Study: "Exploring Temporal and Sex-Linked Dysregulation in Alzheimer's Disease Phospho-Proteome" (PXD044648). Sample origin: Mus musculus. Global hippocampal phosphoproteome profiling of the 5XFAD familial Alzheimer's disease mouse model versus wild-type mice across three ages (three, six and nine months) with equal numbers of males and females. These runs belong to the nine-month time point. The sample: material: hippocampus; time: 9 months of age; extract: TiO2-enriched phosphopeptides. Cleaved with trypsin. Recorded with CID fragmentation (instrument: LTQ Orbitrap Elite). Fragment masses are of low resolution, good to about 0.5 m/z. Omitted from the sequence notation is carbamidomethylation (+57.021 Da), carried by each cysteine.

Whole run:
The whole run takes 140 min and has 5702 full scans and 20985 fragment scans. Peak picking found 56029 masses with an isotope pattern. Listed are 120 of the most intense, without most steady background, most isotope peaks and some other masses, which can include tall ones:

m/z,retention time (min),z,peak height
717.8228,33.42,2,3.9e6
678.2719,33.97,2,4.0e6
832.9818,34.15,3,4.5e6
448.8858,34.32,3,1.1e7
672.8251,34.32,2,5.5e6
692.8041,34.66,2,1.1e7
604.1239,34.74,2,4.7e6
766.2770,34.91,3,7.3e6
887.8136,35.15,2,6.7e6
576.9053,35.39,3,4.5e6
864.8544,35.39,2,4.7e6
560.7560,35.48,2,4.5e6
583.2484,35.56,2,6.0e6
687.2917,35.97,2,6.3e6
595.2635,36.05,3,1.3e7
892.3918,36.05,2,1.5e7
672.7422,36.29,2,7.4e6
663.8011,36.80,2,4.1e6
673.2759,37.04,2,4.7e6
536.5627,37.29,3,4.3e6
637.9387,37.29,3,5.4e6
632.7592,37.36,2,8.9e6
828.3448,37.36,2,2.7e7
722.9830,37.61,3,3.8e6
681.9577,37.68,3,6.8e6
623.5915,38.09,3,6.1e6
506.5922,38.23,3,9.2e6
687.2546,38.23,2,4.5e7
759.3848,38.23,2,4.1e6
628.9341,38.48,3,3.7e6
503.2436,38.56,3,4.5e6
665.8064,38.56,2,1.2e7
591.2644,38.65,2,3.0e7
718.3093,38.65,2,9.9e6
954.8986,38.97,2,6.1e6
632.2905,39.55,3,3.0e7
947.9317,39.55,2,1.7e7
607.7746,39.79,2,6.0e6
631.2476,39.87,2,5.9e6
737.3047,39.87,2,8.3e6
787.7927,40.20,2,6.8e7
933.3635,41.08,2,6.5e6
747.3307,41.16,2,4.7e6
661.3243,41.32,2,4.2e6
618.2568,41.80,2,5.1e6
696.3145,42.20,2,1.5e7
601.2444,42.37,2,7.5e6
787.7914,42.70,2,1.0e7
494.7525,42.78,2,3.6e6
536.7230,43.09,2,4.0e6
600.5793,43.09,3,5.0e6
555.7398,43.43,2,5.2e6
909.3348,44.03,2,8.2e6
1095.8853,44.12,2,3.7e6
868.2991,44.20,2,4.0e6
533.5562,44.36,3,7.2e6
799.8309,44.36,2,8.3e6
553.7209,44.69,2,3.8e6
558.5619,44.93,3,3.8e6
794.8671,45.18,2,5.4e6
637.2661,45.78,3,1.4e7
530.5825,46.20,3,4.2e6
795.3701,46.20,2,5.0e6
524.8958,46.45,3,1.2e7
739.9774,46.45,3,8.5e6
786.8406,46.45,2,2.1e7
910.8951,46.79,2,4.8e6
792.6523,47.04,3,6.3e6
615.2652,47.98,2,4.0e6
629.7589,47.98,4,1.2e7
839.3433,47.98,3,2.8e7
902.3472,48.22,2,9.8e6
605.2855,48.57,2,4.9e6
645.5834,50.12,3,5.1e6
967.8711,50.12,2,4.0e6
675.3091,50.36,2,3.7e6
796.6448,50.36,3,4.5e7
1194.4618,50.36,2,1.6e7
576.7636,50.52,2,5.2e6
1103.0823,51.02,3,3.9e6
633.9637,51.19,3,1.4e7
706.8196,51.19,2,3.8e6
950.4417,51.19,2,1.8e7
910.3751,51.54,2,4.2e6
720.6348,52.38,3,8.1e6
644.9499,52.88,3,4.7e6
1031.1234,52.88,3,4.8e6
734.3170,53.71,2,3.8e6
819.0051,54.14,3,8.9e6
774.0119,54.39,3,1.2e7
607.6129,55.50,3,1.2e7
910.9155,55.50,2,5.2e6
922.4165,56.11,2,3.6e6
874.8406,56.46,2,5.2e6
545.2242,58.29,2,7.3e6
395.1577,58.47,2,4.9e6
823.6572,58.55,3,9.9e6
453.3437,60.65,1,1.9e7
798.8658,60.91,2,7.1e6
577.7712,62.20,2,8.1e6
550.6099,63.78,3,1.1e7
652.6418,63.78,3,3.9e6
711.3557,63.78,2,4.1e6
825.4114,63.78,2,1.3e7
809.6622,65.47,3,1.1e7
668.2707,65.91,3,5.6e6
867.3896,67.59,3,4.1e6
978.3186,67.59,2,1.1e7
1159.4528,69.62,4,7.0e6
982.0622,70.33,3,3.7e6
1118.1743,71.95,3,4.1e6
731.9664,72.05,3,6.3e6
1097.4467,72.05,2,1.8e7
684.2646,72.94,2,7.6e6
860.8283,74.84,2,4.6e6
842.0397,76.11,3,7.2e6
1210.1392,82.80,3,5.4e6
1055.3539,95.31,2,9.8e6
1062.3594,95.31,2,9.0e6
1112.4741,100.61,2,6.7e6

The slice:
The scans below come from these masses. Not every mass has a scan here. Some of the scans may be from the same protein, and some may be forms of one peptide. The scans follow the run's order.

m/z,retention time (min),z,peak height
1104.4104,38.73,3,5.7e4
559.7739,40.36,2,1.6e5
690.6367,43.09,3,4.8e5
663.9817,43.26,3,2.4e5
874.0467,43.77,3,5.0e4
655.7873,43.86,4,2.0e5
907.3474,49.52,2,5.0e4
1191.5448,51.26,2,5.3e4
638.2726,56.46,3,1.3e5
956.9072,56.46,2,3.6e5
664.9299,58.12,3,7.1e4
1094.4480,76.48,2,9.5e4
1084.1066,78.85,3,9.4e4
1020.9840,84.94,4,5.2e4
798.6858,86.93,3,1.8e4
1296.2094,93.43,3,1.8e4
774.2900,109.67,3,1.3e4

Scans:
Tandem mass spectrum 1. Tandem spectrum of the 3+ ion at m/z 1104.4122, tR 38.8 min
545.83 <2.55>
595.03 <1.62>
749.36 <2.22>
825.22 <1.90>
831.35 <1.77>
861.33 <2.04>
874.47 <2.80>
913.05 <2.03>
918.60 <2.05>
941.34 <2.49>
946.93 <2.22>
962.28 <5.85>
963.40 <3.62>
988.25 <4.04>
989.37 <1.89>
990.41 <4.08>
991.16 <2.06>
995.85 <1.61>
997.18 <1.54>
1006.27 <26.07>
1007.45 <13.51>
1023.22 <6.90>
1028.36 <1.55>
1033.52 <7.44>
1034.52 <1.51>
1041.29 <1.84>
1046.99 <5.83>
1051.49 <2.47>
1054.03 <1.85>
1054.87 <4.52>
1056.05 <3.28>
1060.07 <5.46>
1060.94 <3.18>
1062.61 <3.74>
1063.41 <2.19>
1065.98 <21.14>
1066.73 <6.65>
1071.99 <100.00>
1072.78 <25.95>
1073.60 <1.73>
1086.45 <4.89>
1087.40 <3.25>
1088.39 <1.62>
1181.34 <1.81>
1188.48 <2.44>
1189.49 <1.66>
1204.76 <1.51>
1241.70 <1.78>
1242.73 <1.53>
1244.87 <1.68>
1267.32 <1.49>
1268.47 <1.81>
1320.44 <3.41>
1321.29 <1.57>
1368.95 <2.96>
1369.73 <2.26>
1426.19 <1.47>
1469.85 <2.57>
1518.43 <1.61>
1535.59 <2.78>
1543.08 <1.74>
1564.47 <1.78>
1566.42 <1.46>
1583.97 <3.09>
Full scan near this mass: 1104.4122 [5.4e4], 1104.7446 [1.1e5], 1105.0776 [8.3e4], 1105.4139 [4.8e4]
Assignments:
1188.48	y9
874.47	y14^2
1065.98	y27^3
1062.61	b19^2
861.33	y7-98
941.34	y7-18
545.83	y9-98^2
946.93	y17-98^2
1051.49	y18-18^2
1469.85	b26-98^2
1071.99	precursor-98^3
1189.49	y9+i
Likeliest peptide: DESEDTKEEEEGGEGEEEDTKES(ph)EEEEK
ID confidence: high
Protein: Neurofilament light polypeptide (Nefl, P08551)

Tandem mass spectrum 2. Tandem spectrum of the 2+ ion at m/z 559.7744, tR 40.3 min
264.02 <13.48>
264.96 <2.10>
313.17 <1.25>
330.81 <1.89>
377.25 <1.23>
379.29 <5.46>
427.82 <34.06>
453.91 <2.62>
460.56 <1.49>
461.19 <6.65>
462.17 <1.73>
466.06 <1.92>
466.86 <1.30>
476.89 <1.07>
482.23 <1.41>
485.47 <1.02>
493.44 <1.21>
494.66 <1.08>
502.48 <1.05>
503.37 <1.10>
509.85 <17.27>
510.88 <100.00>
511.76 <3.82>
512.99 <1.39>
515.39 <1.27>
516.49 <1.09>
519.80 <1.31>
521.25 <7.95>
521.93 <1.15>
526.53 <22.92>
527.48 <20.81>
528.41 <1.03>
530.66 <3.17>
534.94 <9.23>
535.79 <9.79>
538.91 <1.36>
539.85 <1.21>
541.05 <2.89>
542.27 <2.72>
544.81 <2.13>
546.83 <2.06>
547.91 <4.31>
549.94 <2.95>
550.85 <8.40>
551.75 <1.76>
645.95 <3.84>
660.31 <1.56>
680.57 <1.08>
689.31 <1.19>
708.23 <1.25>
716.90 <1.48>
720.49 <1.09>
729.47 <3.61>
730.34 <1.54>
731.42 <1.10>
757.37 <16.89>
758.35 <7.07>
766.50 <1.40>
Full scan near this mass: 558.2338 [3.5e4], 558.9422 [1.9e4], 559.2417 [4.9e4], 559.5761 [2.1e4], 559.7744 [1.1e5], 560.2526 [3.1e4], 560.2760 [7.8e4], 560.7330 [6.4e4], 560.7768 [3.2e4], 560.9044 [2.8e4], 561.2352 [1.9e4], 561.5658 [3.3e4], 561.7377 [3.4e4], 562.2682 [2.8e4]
Assignments:
757.37	y7
379.29	y7^2
427.82	y8^2 +P
264.02	b3-98
510.88	precursor-98^2
550.85	precursor-18^2
758.35	y7+i
Likeliest peptide: S(ph)PPPPPPPPR
ID confidence: very low
Protein: Sickle tail protein (Skt, A2AQ25), if the peptide is right

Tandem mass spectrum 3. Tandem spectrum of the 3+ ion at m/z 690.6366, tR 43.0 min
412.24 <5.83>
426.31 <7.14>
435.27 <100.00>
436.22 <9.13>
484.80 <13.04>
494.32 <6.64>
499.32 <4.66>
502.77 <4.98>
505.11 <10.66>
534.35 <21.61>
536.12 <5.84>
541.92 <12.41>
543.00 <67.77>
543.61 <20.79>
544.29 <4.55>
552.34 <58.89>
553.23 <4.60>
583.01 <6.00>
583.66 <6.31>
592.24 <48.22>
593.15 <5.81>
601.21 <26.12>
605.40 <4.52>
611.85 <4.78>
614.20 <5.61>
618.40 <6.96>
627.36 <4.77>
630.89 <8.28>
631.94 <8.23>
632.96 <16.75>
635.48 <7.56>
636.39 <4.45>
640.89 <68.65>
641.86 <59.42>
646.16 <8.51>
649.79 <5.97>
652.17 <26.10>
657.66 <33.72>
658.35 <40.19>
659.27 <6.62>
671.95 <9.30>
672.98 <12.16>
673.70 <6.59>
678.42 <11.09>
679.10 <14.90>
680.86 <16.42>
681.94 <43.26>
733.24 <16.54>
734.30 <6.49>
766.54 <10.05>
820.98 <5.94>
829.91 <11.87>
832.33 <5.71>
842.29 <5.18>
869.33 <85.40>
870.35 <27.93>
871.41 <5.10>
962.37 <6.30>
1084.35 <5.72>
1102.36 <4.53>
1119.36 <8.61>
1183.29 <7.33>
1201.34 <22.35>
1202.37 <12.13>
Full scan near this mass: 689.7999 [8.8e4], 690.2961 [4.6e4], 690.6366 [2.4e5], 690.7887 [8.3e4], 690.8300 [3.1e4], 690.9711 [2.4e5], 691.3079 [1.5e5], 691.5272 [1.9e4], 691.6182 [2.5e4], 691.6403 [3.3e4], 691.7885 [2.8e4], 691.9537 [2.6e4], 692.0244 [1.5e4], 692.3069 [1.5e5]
Assignments:
412.24	y4
499.32	y5 +S
614.20	y6 +D
869.33	y9 +PAS
435.27	y9^2
484.80	y10^2 +V
1102.36	b9
1201.34	b10 +V
649.79	b11^2 +P
962.37	b18^2
1084.35	b9-18
502.77	b9-98^2
592.24	b10-18^2
640.89	b11-18^2
601.21	b10^2 or b11-98^2
658.35	precursor-98^3
1202.37	b10+i
Likeliest peptide: RSSQPS(ph)PT(ph)TVPASDSPPAK
ID confidence: low
Alternatives: RSS(ph)QPS(ph)PTTVPASDSPPAK (very low); RS(ph)SQPS(ph)PTTVPASDSPPAK (very low); RS(ph)S(ph)QPSPTTVPASDSPPAK (very low)
Protein: MAP7 domain-containing protein 1 (Map7d1, A2AJI0)

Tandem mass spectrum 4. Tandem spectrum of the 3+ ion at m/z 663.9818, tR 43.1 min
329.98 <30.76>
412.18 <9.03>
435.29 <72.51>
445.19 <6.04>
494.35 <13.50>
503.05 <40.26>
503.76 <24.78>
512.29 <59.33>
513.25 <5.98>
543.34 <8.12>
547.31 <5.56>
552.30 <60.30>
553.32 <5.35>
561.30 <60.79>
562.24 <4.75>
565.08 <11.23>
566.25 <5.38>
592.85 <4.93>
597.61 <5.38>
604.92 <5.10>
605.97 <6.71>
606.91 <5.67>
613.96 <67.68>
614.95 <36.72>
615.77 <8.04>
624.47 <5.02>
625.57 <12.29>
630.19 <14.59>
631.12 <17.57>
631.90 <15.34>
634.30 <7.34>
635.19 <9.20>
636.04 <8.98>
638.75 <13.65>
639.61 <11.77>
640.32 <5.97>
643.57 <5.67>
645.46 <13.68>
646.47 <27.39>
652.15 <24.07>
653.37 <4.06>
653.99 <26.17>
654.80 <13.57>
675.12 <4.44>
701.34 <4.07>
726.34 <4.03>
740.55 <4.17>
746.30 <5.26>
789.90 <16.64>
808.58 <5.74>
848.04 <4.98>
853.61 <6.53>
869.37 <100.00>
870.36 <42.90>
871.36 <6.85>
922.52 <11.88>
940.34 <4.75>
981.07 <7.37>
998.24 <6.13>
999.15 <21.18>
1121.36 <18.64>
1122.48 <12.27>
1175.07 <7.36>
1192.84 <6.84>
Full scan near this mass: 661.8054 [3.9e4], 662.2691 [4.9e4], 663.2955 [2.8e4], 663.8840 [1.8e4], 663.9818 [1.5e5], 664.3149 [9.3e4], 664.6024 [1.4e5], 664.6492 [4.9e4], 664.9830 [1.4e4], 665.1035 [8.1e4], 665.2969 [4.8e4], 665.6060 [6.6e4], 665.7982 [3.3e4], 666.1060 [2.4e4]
Assignments:
412.18	y4
613.96	y6 +DS
701.34	y7 +S
869.37	y9 +PA
435.29	y9^2
634.30	y13^2
1121.36	b10
561.30	b10^2
645.46	b12^2 +PA
746.30	b14^2 +SD
789.90	b15^2 +S
922.52	b18^2 +PPA
552.30	b10-18^2
870.36	y9+i
1122.48	b10+i
Likeliest peptide: RSSQPS(ph)PTTVPASDSPPAK
ID confidence: low
Alternatives: RS(ph)SQPSPTTVPASDSPPAK (very low); RSS(ph)QPSPTTVPASDSPPAK (very low)
Protein: MAP7 domain-containing protein 1 (Map7d1, A2AJI0)

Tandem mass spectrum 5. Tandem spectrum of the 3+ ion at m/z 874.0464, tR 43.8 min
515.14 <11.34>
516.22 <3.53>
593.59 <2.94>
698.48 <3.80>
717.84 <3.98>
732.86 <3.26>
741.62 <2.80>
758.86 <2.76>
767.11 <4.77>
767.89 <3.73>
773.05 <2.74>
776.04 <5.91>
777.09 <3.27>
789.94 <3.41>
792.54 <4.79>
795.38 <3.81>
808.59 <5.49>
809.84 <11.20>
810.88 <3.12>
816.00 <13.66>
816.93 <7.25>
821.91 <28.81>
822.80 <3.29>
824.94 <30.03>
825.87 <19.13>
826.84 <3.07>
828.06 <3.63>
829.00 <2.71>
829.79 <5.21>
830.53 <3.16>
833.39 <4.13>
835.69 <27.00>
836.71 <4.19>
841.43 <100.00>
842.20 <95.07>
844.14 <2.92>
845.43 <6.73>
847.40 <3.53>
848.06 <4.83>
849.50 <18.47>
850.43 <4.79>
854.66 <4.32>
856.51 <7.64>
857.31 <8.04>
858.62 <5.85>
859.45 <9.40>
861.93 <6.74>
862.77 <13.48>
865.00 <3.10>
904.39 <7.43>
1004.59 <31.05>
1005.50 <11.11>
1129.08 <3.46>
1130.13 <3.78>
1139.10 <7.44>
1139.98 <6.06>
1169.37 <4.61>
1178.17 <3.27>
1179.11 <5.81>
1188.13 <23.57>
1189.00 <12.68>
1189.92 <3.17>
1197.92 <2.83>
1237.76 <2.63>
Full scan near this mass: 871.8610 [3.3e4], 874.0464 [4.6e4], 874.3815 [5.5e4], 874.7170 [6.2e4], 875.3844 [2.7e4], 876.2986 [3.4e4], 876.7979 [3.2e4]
Assignments:
515.14	y5
717.84	y13^2
1178.17	y22^2
833.39	b7
904.39	b8 +A
847.40	b15^2
1188.13	b22^2
732.86	y14-98^2
809.84	y16-98^2
845.43	y17-98^2
1129.08	y22-98^2
1004.59	b19-98^2
1139.10	b22-98^2
841.43	precursor-98^3
516.22	y5+i
Likeliest peptide: HQEETAHAPGQPLHCSTGS(ph)PGDVK
ID confidence: moderate
Alternatives: HQEETAHAPGQPLHCS(ph)TGSPGDVK (very low); HQEETAHAPGQPLHCST(ph)GSPGDVK (very low)
Protein: Sickle tail protein (Skt, A2AQ25)

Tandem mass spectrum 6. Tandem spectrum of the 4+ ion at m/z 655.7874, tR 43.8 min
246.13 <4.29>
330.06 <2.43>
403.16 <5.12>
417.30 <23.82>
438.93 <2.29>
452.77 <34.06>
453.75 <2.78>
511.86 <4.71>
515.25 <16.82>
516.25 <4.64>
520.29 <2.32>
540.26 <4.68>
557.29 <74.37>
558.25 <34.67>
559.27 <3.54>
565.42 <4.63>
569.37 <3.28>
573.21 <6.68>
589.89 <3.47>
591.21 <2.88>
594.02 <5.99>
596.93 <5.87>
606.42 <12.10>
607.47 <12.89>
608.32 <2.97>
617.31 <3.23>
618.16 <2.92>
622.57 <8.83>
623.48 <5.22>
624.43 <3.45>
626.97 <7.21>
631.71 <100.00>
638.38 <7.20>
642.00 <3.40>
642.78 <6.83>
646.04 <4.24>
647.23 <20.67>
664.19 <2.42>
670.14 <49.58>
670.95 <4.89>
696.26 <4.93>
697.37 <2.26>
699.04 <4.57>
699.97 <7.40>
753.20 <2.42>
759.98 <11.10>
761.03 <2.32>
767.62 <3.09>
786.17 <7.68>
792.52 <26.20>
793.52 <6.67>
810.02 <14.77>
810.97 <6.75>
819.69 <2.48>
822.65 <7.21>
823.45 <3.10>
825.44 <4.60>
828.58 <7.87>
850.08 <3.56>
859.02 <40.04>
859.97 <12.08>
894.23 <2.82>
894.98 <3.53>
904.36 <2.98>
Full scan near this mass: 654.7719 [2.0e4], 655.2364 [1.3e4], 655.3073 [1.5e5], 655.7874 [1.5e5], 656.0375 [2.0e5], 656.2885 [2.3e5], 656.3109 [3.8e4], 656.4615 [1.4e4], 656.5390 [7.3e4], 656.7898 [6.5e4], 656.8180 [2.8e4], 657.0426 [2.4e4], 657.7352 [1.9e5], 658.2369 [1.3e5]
Assignments:
246.13	y2 +VK
515.25	y5 +PGD
859.02	y16^2
696.26	b6
417.30	b7^2 +H
904.36	b8 +A
452.77	b8^2
647.23	b18^3
792.52	b22^3
810.02	y16-98^2
670.14	b19-98^3
759.98	b22-98^3
631.71	precursor-98^4
516.25	y5+i
697.37	b6+i
Likeliest peptide: HQEETAHAPGQPLHCSTGS(ph)PGDVK
ID confidence: moderate
Alternatives: HQEETAHAPGQPLHCS(ph)TGSPGDVK (very low); HQEETAHAPGQPLHCST(ph)GSPGDVK (very low)
Protein: Sickle tail protein (Skt, A2AQ25)

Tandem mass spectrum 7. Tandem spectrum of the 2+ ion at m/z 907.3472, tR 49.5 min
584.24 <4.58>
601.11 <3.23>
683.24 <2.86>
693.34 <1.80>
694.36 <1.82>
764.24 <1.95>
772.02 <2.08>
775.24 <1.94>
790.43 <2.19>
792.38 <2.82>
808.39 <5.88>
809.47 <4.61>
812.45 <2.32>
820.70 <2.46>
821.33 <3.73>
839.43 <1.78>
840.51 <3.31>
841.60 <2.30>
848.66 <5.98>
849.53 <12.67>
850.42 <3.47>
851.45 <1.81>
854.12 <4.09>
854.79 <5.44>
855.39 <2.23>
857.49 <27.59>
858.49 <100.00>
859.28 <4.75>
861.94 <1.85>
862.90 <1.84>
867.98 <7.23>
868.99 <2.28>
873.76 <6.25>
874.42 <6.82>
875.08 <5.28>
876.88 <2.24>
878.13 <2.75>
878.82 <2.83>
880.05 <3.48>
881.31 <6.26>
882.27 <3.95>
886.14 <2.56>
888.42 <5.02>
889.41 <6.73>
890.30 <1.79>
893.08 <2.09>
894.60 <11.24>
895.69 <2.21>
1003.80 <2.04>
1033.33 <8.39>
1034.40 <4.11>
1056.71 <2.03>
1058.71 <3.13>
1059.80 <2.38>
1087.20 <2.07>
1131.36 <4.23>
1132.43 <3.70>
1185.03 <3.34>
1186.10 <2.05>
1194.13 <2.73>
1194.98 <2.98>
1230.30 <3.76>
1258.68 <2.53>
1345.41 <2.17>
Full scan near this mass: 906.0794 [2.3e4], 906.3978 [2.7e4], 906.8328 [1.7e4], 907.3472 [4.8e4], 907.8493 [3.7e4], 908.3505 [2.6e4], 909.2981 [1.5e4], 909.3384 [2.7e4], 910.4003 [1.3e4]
Assignments: -
Likeliest peptide: not identified

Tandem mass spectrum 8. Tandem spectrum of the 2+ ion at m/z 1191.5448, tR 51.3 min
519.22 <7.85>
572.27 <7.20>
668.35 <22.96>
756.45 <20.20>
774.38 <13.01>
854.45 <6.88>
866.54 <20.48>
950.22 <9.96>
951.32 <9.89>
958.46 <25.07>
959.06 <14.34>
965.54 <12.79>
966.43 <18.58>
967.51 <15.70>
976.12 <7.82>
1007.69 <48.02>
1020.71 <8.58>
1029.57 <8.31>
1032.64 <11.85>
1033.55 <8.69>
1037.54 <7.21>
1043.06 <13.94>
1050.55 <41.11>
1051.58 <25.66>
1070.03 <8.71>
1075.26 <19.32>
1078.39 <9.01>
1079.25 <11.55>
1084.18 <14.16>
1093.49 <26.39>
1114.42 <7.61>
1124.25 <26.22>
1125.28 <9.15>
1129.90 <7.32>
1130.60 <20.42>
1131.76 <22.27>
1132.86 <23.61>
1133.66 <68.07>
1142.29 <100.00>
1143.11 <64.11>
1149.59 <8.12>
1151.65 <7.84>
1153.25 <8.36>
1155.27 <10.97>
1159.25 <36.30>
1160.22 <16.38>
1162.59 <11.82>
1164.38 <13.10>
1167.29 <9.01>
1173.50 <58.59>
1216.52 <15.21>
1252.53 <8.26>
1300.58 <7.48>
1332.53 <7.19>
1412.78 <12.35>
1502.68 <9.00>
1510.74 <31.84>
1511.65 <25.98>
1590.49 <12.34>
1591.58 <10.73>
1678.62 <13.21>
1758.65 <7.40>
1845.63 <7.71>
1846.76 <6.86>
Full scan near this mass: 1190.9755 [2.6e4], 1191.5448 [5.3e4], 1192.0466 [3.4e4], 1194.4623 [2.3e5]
Assignments:
668.35	y6
866.54	y8 +PT
1050.55	y10 +PS
1149.59	y11 +V
1510.74	y14 +PS(ph)P
1678.62	y16 +PA
1845.63	y17 +S(ph)
959.06	y18^2 +A
1007.69	y19^2 +P
1043.06	y20^2 +A
1332.53	b13
1032.64	y10-18
1412.78	y14-98
1029.57	y21-98^2
519.22	b6-18
774.38	b9-98
854.45	b9-18
1078.39	y21^2 or y22-98^2
1142.29	precursor-98^2
1033.55	y10-18+i
1051.58	y10+i
1511.65	y14+i
1846.76	y17+i
Likeliest peptide: EPAAPAS(ph)PAPS(ph)PVPSPTPAQPQK
ID confidence: high
Alternatives: EPAAPAS(ph)PAPSPVPS(ph)PTPAQPQK (very low)
Protein: MAP7 domain-containing protein 1 (Map7d1, A2AJI0)

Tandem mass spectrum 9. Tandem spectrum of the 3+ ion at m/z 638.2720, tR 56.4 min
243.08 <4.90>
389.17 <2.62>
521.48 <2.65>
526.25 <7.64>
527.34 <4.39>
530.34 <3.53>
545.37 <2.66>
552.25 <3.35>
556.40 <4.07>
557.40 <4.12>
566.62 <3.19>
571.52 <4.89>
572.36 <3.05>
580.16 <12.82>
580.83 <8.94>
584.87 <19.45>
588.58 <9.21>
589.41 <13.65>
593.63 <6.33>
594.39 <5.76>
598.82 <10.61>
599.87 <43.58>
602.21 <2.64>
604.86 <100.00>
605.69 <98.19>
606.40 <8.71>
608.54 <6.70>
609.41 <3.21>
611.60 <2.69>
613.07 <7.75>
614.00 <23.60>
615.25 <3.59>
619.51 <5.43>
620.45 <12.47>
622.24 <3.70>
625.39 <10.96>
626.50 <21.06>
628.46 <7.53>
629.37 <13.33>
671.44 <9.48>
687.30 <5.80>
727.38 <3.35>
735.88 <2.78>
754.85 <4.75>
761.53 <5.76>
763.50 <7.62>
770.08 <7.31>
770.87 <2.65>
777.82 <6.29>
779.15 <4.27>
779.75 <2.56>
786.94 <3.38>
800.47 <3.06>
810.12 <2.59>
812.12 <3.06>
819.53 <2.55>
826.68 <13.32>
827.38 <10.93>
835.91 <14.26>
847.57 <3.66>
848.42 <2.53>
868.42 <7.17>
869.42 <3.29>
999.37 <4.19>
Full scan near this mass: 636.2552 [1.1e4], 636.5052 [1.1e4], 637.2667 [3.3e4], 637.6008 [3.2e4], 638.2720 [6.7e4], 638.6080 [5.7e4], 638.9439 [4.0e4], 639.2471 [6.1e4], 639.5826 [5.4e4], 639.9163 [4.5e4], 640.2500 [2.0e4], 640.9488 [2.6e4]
Assignments:
530.34	y9^2
614.00	y10^2 +S(ph)
671.44	y11^2 +D
735.88	y12^2 +E
835.91	y14^2 +LS
243.08	b2 +LE
687.30	b6
826.68	b14^2
622.24	y11-98^2
786.94	y14-98^2
Likeliest peptide: LELSEDS(ph)PNSEQELDK
ID confidence: very high
Protein: Sickle tail protein (Skt, A2AQ25)

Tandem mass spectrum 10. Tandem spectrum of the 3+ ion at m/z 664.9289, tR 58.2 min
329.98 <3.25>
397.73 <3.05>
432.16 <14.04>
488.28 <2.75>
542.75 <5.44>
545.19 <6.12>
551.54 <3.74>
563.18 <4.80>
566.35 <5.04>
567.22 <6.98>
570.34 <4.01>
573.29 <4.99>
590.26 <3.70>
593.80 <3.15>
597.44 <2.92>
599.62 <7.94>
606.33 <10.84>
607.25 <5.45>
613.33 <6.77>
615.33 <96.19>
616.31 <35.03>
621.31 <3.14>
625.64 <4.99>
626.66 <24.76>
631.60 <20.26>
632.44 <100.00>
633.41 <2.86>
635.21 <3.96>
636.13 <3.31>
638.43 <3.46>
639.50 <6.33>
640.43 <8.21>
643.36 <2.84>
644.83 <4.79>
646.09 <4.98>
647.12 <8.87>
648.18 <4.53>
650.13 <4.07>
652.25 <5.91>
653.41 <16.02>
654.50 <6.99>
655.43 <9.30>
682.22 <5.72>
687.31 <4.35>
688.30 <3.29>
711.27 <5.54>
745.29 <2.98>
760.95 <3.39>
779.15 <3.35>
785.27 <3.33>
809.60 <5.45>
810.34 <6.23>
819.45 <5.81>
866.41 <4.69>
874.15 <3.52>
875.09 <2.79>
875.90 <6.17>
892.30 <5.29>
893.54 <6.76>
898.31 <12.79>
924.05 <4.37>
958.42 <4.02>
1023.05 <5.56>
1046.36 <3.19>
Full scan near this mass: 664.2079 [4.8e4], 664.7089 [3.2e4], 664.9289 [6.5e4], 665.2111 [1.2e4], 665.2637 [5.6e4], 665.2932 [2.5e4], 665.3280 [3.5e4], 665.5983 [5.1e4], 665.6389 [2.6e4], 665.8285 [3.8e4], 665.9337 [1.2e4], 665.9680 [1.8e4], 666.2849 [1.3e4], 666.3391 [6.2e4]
Assignments:
711.27	y11^2
687.31	b6
615.33	y5-17
616.31	y5-17+i
Likeliest peptide: LELSEDS(ph)PNS(ph)EQELDK
ID confidence: moderate
Alternatives: LELS(ph)EDS(ph)PNSEQELDK (very low)
Protein: Sickle tail protein (Skt, A2AQ25)

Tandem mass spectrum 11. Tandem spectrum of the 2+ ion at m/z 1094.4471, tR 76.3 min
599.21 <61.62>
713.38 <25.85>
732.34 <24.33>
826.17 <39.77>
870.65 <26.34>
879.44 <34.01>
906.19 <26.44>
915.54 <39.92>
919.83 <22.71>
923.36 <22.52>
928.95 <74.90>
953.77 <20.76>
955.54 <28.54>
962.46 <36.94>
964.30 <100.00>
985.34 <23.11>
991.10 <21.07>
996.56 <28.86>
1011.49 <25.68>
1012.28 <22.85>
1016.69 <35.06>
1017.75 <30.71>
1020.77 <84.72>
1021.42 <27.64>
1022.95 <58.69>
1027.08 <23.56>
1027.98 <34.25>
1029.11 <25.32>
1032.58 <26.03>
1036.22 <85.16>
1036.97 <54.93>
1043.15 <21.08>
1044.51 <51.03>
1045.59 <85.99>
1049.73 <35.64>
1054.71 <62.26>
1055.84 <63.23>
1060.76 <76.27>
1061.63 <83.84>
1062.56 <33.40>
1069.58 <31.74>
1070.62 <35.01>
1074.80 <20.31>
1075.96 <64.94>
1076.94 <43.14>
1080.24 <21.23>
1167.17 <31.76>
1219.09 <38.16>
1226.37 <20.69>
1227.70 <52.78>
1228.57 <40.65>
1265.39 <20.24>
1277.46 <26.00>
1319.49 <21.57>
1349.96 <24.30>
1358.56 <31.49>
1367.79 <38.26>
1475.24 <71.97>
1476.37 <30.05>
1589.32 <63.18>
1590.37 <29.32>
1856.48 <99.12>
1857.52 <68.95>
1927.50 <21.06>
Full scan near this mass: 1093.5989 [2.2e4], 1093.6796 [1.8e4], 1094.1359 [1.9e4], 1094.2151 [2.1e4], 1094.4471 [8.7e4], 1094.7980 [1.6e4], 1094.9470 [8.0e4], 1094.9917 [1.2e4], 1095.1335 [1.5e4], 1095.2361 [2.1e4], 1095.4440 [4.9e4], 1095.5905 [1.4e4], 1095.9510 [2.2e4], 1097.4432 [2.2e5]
Assignments:
599.21	y6
713.38	y7 +N
826.17	y8 +I
923.36	y9 +P
1319.49	y13
1265.39	b13
1475.24	b15 +PI
1589.32	b16 +N
1856.48	b19 +PAV
1927.50	b20 +A
906.19	y9-17
1080.24	b12-18
1167.17	b13-98
1045.59	precursor-98^2
1476.37	b15+i
1857.52	b19+i
Likeliest peptide: EAAGGNDS(ph)SGATS(ph)PINPAVALE
ID confidence: very low
Alternatives: EAAGGNDSS(ph)GATS(ph)PINPAVALE (very low); EAAGGNDS(ph)SGAT(ph)SPINPAVALE (very low); EAAGGNDS(ph)S(ph)GATSPINPAVALE (very low)
Protein: Neural cell adhesion molecule L1 (L1cam, P11627), if the peptide is right

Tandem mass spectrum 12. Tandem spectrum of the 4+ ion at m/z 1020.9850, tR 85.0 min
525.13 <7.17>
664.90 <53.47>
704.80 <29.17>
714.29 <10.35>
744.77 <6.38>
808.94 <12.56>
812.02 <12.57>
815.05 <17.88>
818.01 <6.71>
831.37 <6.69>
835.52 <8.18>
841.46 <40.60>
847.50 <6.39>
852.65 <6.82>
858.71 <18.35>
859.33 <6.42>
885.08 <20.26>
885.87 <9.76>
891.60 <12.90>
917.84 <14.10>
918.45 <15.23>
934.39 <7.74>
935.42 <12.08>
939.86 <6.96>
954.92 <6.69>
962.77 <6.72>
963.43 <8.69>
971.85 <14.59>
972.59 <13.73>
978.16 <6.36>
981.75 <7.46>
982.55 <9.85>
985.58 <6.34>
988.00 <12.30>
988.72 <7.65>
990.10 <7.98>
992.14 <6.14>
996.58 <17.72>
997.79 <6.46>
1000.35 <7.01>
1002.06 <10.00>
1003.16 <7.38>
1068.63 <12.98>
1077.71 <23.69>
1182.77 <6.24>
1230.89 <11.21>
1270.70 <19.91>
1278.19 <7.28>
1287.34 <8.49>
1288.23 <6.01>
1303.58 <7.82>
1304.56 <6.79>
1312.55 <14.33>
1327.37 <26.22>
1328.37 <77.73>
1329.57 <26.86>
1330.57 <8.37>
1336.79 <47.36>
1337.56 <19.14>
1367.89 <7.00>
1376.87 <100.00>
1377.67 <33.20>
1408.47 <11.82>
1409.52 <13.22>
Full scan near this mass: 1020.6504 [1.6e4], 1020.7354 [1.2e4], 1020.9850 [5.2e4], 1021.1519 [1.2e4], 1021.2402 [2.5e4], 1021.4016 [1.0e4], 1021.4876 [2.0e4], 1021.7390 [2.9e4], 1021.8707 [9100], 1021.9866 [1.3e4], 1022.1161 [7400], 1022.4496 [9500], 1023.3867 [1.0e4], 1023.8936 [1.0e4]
Assignments:
918.45	y8
1328.37	y12
664.90	y12^2
714.29	y13^2 +V
1303.58	b12
1077.71	b20^2
1270.70	b24^2
1327.37	b25^2 +L
1376.87	b26^2 +V
985.58	b9-17
978.16	b19-98^2
1068.63	b20-18^2
1278.19	b25-98^2
996.58	precursor-98^4
1304.56	b12+i
1329.57	y12+i
Likeliest peptide: IPQEPRPSPEGDPS(ph)PPPPPTPMSALVPDTPPDT(ph)PPALK at M+1
ID confidence: very low
Alternatives: IPQEPRPSPEGDPS(ph)PPPPPTPMSALVPDT(ph)PPDTPPALK at M+1 (very low); IPQEPRPSPEGDPSPPPPPT(ph)PMSALVPDTPPDT(ph)PPALK at M+1 (very low); IPQEPRPSPEGDPSPPPPPT(ph)PMSALVPDT(ph)PPDTPPALK at M+1 (very low)
Protein: MAP7 domain-containing protein 1 (Map7d1, A2AJI0), if the peptide is right

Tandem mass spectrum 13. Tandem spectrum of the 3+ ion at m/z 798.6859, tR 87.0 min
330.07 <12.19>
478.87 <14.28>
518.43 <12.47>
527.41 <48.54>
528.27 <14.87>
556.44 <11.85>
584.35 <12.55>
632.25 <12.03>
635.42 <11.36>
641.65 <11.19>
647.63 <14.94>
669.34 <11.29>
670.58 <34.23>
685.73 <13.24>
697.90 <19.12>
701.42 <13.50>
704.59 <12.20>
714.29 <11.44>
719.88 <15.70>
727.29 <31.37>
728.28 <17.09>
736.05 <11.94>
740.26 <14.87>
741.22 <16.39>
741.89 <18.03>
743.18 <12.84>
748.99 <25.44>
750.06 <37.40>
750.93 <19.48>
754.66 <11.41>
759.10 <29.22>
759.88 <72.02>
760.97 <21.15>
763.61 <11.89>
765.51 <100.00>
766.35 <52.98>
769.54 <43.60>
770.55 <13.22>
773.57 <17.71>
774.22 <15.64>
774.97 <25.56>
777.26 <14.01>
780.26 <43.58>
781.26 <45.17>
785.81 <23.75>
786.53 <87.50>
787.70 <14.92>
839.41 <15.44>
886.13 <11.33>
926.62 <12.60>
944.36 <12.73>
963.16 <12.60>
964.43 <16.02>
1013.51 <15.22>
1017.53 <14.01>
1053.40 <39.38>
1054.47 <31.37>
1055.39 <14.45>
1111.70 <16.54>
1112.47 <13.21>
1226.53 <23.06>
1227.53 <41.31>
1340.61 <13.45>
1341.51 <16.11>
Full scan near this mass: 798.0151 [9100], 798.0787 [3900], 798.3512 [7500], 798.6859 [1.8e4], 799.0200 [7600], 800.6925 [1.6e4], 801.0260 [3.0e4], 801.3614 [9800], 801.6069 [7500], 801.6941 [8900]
Assignments:
1053.40	y10
527.41	y10^2
641.65	y13^2 +ASA
670.58	y14^2 +G
556.44	b12^2
635.42	b14^2 +AS
1340.61	b15 +A
763.61	y17-98^2
478.87	b11-98^2
1013.51	b12-98
765.51	precursor-98^3
Likeliest peptide: RAGSSS(ph)GSGVQGASAGGLAADAS(ph)RR at M+1
ID confidence: very low
Alternatives: RAGSSSGS(ph)GVQGASAGGLAADAS(ph)RR at M+1 (very low); RAGS(ph)SSGSGVQGASAGGLAADAS(ph)RR at M+1 (very low); RAGSS(ph)SGSGVQGASAGGLAADAS(ph)RR at M+1 (very low)
Protein: Filaggrin (Flg, P11088), a common contaminant, if the peptide is right

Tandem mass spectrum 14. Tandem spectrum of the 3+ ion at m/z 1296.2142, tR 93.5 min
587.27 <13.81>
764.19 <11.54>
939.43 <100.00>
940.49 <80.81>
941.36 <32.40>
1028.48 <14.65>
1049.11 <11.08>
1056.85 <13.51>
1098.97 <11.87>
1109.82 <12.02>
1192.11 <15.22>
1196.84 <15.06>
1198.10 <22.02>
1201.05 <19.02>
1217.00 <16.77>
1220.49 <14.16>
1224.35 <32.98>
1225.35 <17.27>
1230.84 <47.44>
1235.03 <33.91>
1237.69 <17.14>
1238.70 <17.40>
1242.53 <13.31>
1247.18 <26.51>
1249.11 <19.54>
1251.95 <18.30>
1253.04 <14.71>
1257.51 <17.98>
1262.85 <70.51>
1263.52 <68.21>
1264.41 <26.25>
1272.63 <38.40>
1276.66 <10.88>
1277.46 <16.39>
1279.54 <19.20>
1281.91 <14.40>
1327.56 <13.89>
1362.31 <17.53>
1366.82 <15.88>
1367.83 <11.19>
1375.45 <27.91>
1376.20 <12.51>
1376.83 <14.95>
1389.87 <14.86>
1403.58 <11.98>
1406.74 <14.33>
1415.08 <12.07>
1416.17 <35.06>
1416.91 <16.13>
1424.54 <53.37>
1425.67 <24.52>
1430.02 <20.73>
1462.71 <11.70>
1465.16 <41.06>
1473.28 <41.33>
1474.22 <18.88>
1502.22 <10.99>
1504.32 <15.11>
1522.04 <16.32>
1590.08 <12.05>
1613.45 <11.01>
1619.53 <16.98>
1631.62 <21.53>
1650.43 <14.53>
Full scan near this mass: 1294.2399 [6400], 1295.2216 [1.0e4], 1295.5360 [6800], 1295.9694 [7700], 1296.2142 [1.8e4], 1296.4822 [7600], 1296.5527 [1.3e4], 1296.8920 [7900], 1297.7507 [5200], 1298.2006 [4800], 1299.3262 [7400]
Assignments: -
Likeliest peptide: no confident match

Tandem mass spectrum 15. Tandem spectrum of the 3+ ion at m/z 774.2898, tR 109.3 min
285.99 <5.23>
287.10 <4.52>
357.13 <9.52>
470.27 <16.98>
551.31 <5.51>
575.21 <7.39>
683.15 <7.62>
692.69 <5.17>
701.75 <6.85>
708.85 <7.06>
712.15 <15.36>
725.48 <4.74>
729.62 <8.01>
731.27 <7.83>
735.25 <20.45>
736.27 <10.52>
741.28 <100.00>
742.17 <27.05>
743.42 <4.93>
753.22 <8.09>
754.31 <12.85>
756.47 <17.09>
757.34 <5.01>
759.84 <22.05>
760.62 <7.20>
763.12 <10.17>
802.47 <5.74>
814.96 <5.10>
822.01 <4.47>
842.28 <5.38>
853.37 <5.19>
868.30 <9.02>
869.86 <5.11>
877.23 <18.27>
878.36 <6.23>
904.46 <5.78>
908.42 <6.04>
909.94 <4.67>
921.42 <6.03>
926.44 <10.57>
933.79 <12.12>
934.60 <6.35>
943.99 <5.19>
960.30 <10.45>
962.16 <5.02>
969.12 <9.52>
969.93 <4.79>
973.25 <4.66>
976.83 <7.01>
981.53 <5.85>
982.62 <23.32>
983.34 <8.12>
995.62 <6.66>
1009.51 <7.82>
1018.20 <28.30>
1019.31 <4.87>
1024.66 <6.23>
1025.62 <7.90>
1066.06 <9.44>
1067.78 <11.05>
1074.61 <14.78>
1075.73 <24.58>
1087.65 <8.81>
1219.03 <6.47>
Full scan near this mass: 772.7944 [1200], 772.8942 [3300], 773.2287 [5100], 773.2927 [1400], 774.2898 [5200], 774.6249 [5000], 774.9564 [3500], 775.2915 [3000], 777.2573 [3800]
Assignments: -
Likeliest peptide: not identified

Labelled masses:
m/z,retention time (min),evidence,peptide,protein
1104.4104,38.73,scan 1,DESEDTKEEEEGGEGEEEDTKES(ph)EEEEK,Nefl
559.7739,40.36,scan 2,S(ph)PPPPPPPPR (only a guess),"Skt, if the peptide is right"
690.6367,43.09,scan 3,RSSQPS(ph)PT(ph)TVPASDSPPAK (site uncertain),Map7d1
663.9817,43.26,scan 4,RSSQPS(ph)PTTVPASDSPPAK (site uncertain),Map7d1
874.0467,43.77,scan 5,HQEETAHAPGQPLHCSTGS(ph)PGDVK (site uncertain),Skt
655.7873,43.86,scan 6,HQEETAHAPGQPLHCSTGS(ph)PGDVK (site uncertain),Skt
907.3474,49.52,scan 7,unlabelled,-
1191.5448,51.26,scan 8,EPAAPAS(ph)PAPS(ph)PVPSPTPAQPQK (site uncertain),Map7d1
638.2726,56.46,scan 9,LELSEDS(ph)PNSEQELDK,Skt
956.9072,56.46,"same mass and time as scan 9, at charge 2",LELSEDS(ph)PNSEQELDK,Skt
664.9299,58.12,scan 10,LELSEDS(ph)PNS(ph)EQELDK (site uncertain),Skt
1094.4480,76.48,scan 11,EAAGGNDS(ph)SGATS(ph)PINPAVALE (only a guess),"L1cam, if the peptide is right"
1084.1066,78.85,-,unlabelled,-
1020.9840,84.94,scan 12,IPQEPRPSPEGDPS(ph)PPPPPTPMSALVPDTPPDT(ph)PPALK at M+1 (only a guess),"Map7d1, if the peptide is right"
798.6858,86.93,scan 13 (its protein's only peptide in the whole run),RAGSSS(ph)GSGVQGASAGGLAADAS(ph)RR at M+1 (only a guess),"Flg, a contaminant, if the peptide is right (rests on one peptide)"
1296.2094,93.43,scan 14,unlabelled,-
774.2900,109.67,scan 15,unlabelled,-

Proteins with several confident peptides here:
- Scans 3, 4 and 8: 2 peptides of MAP7 domain-containing protein 1 (Map7d1, A2AJI0). These scans cover residues 113-131 and 538-560 of its 846 residues. Scan 12 may belong here too.
- Scans 5, 6, 9 and 10: 2 peptides of Sickle tail protein (Skt, A2AQ25). These scans cover residues 851-874 and 1029-1044 of its 1946 residues. Scan 2 may belong here too.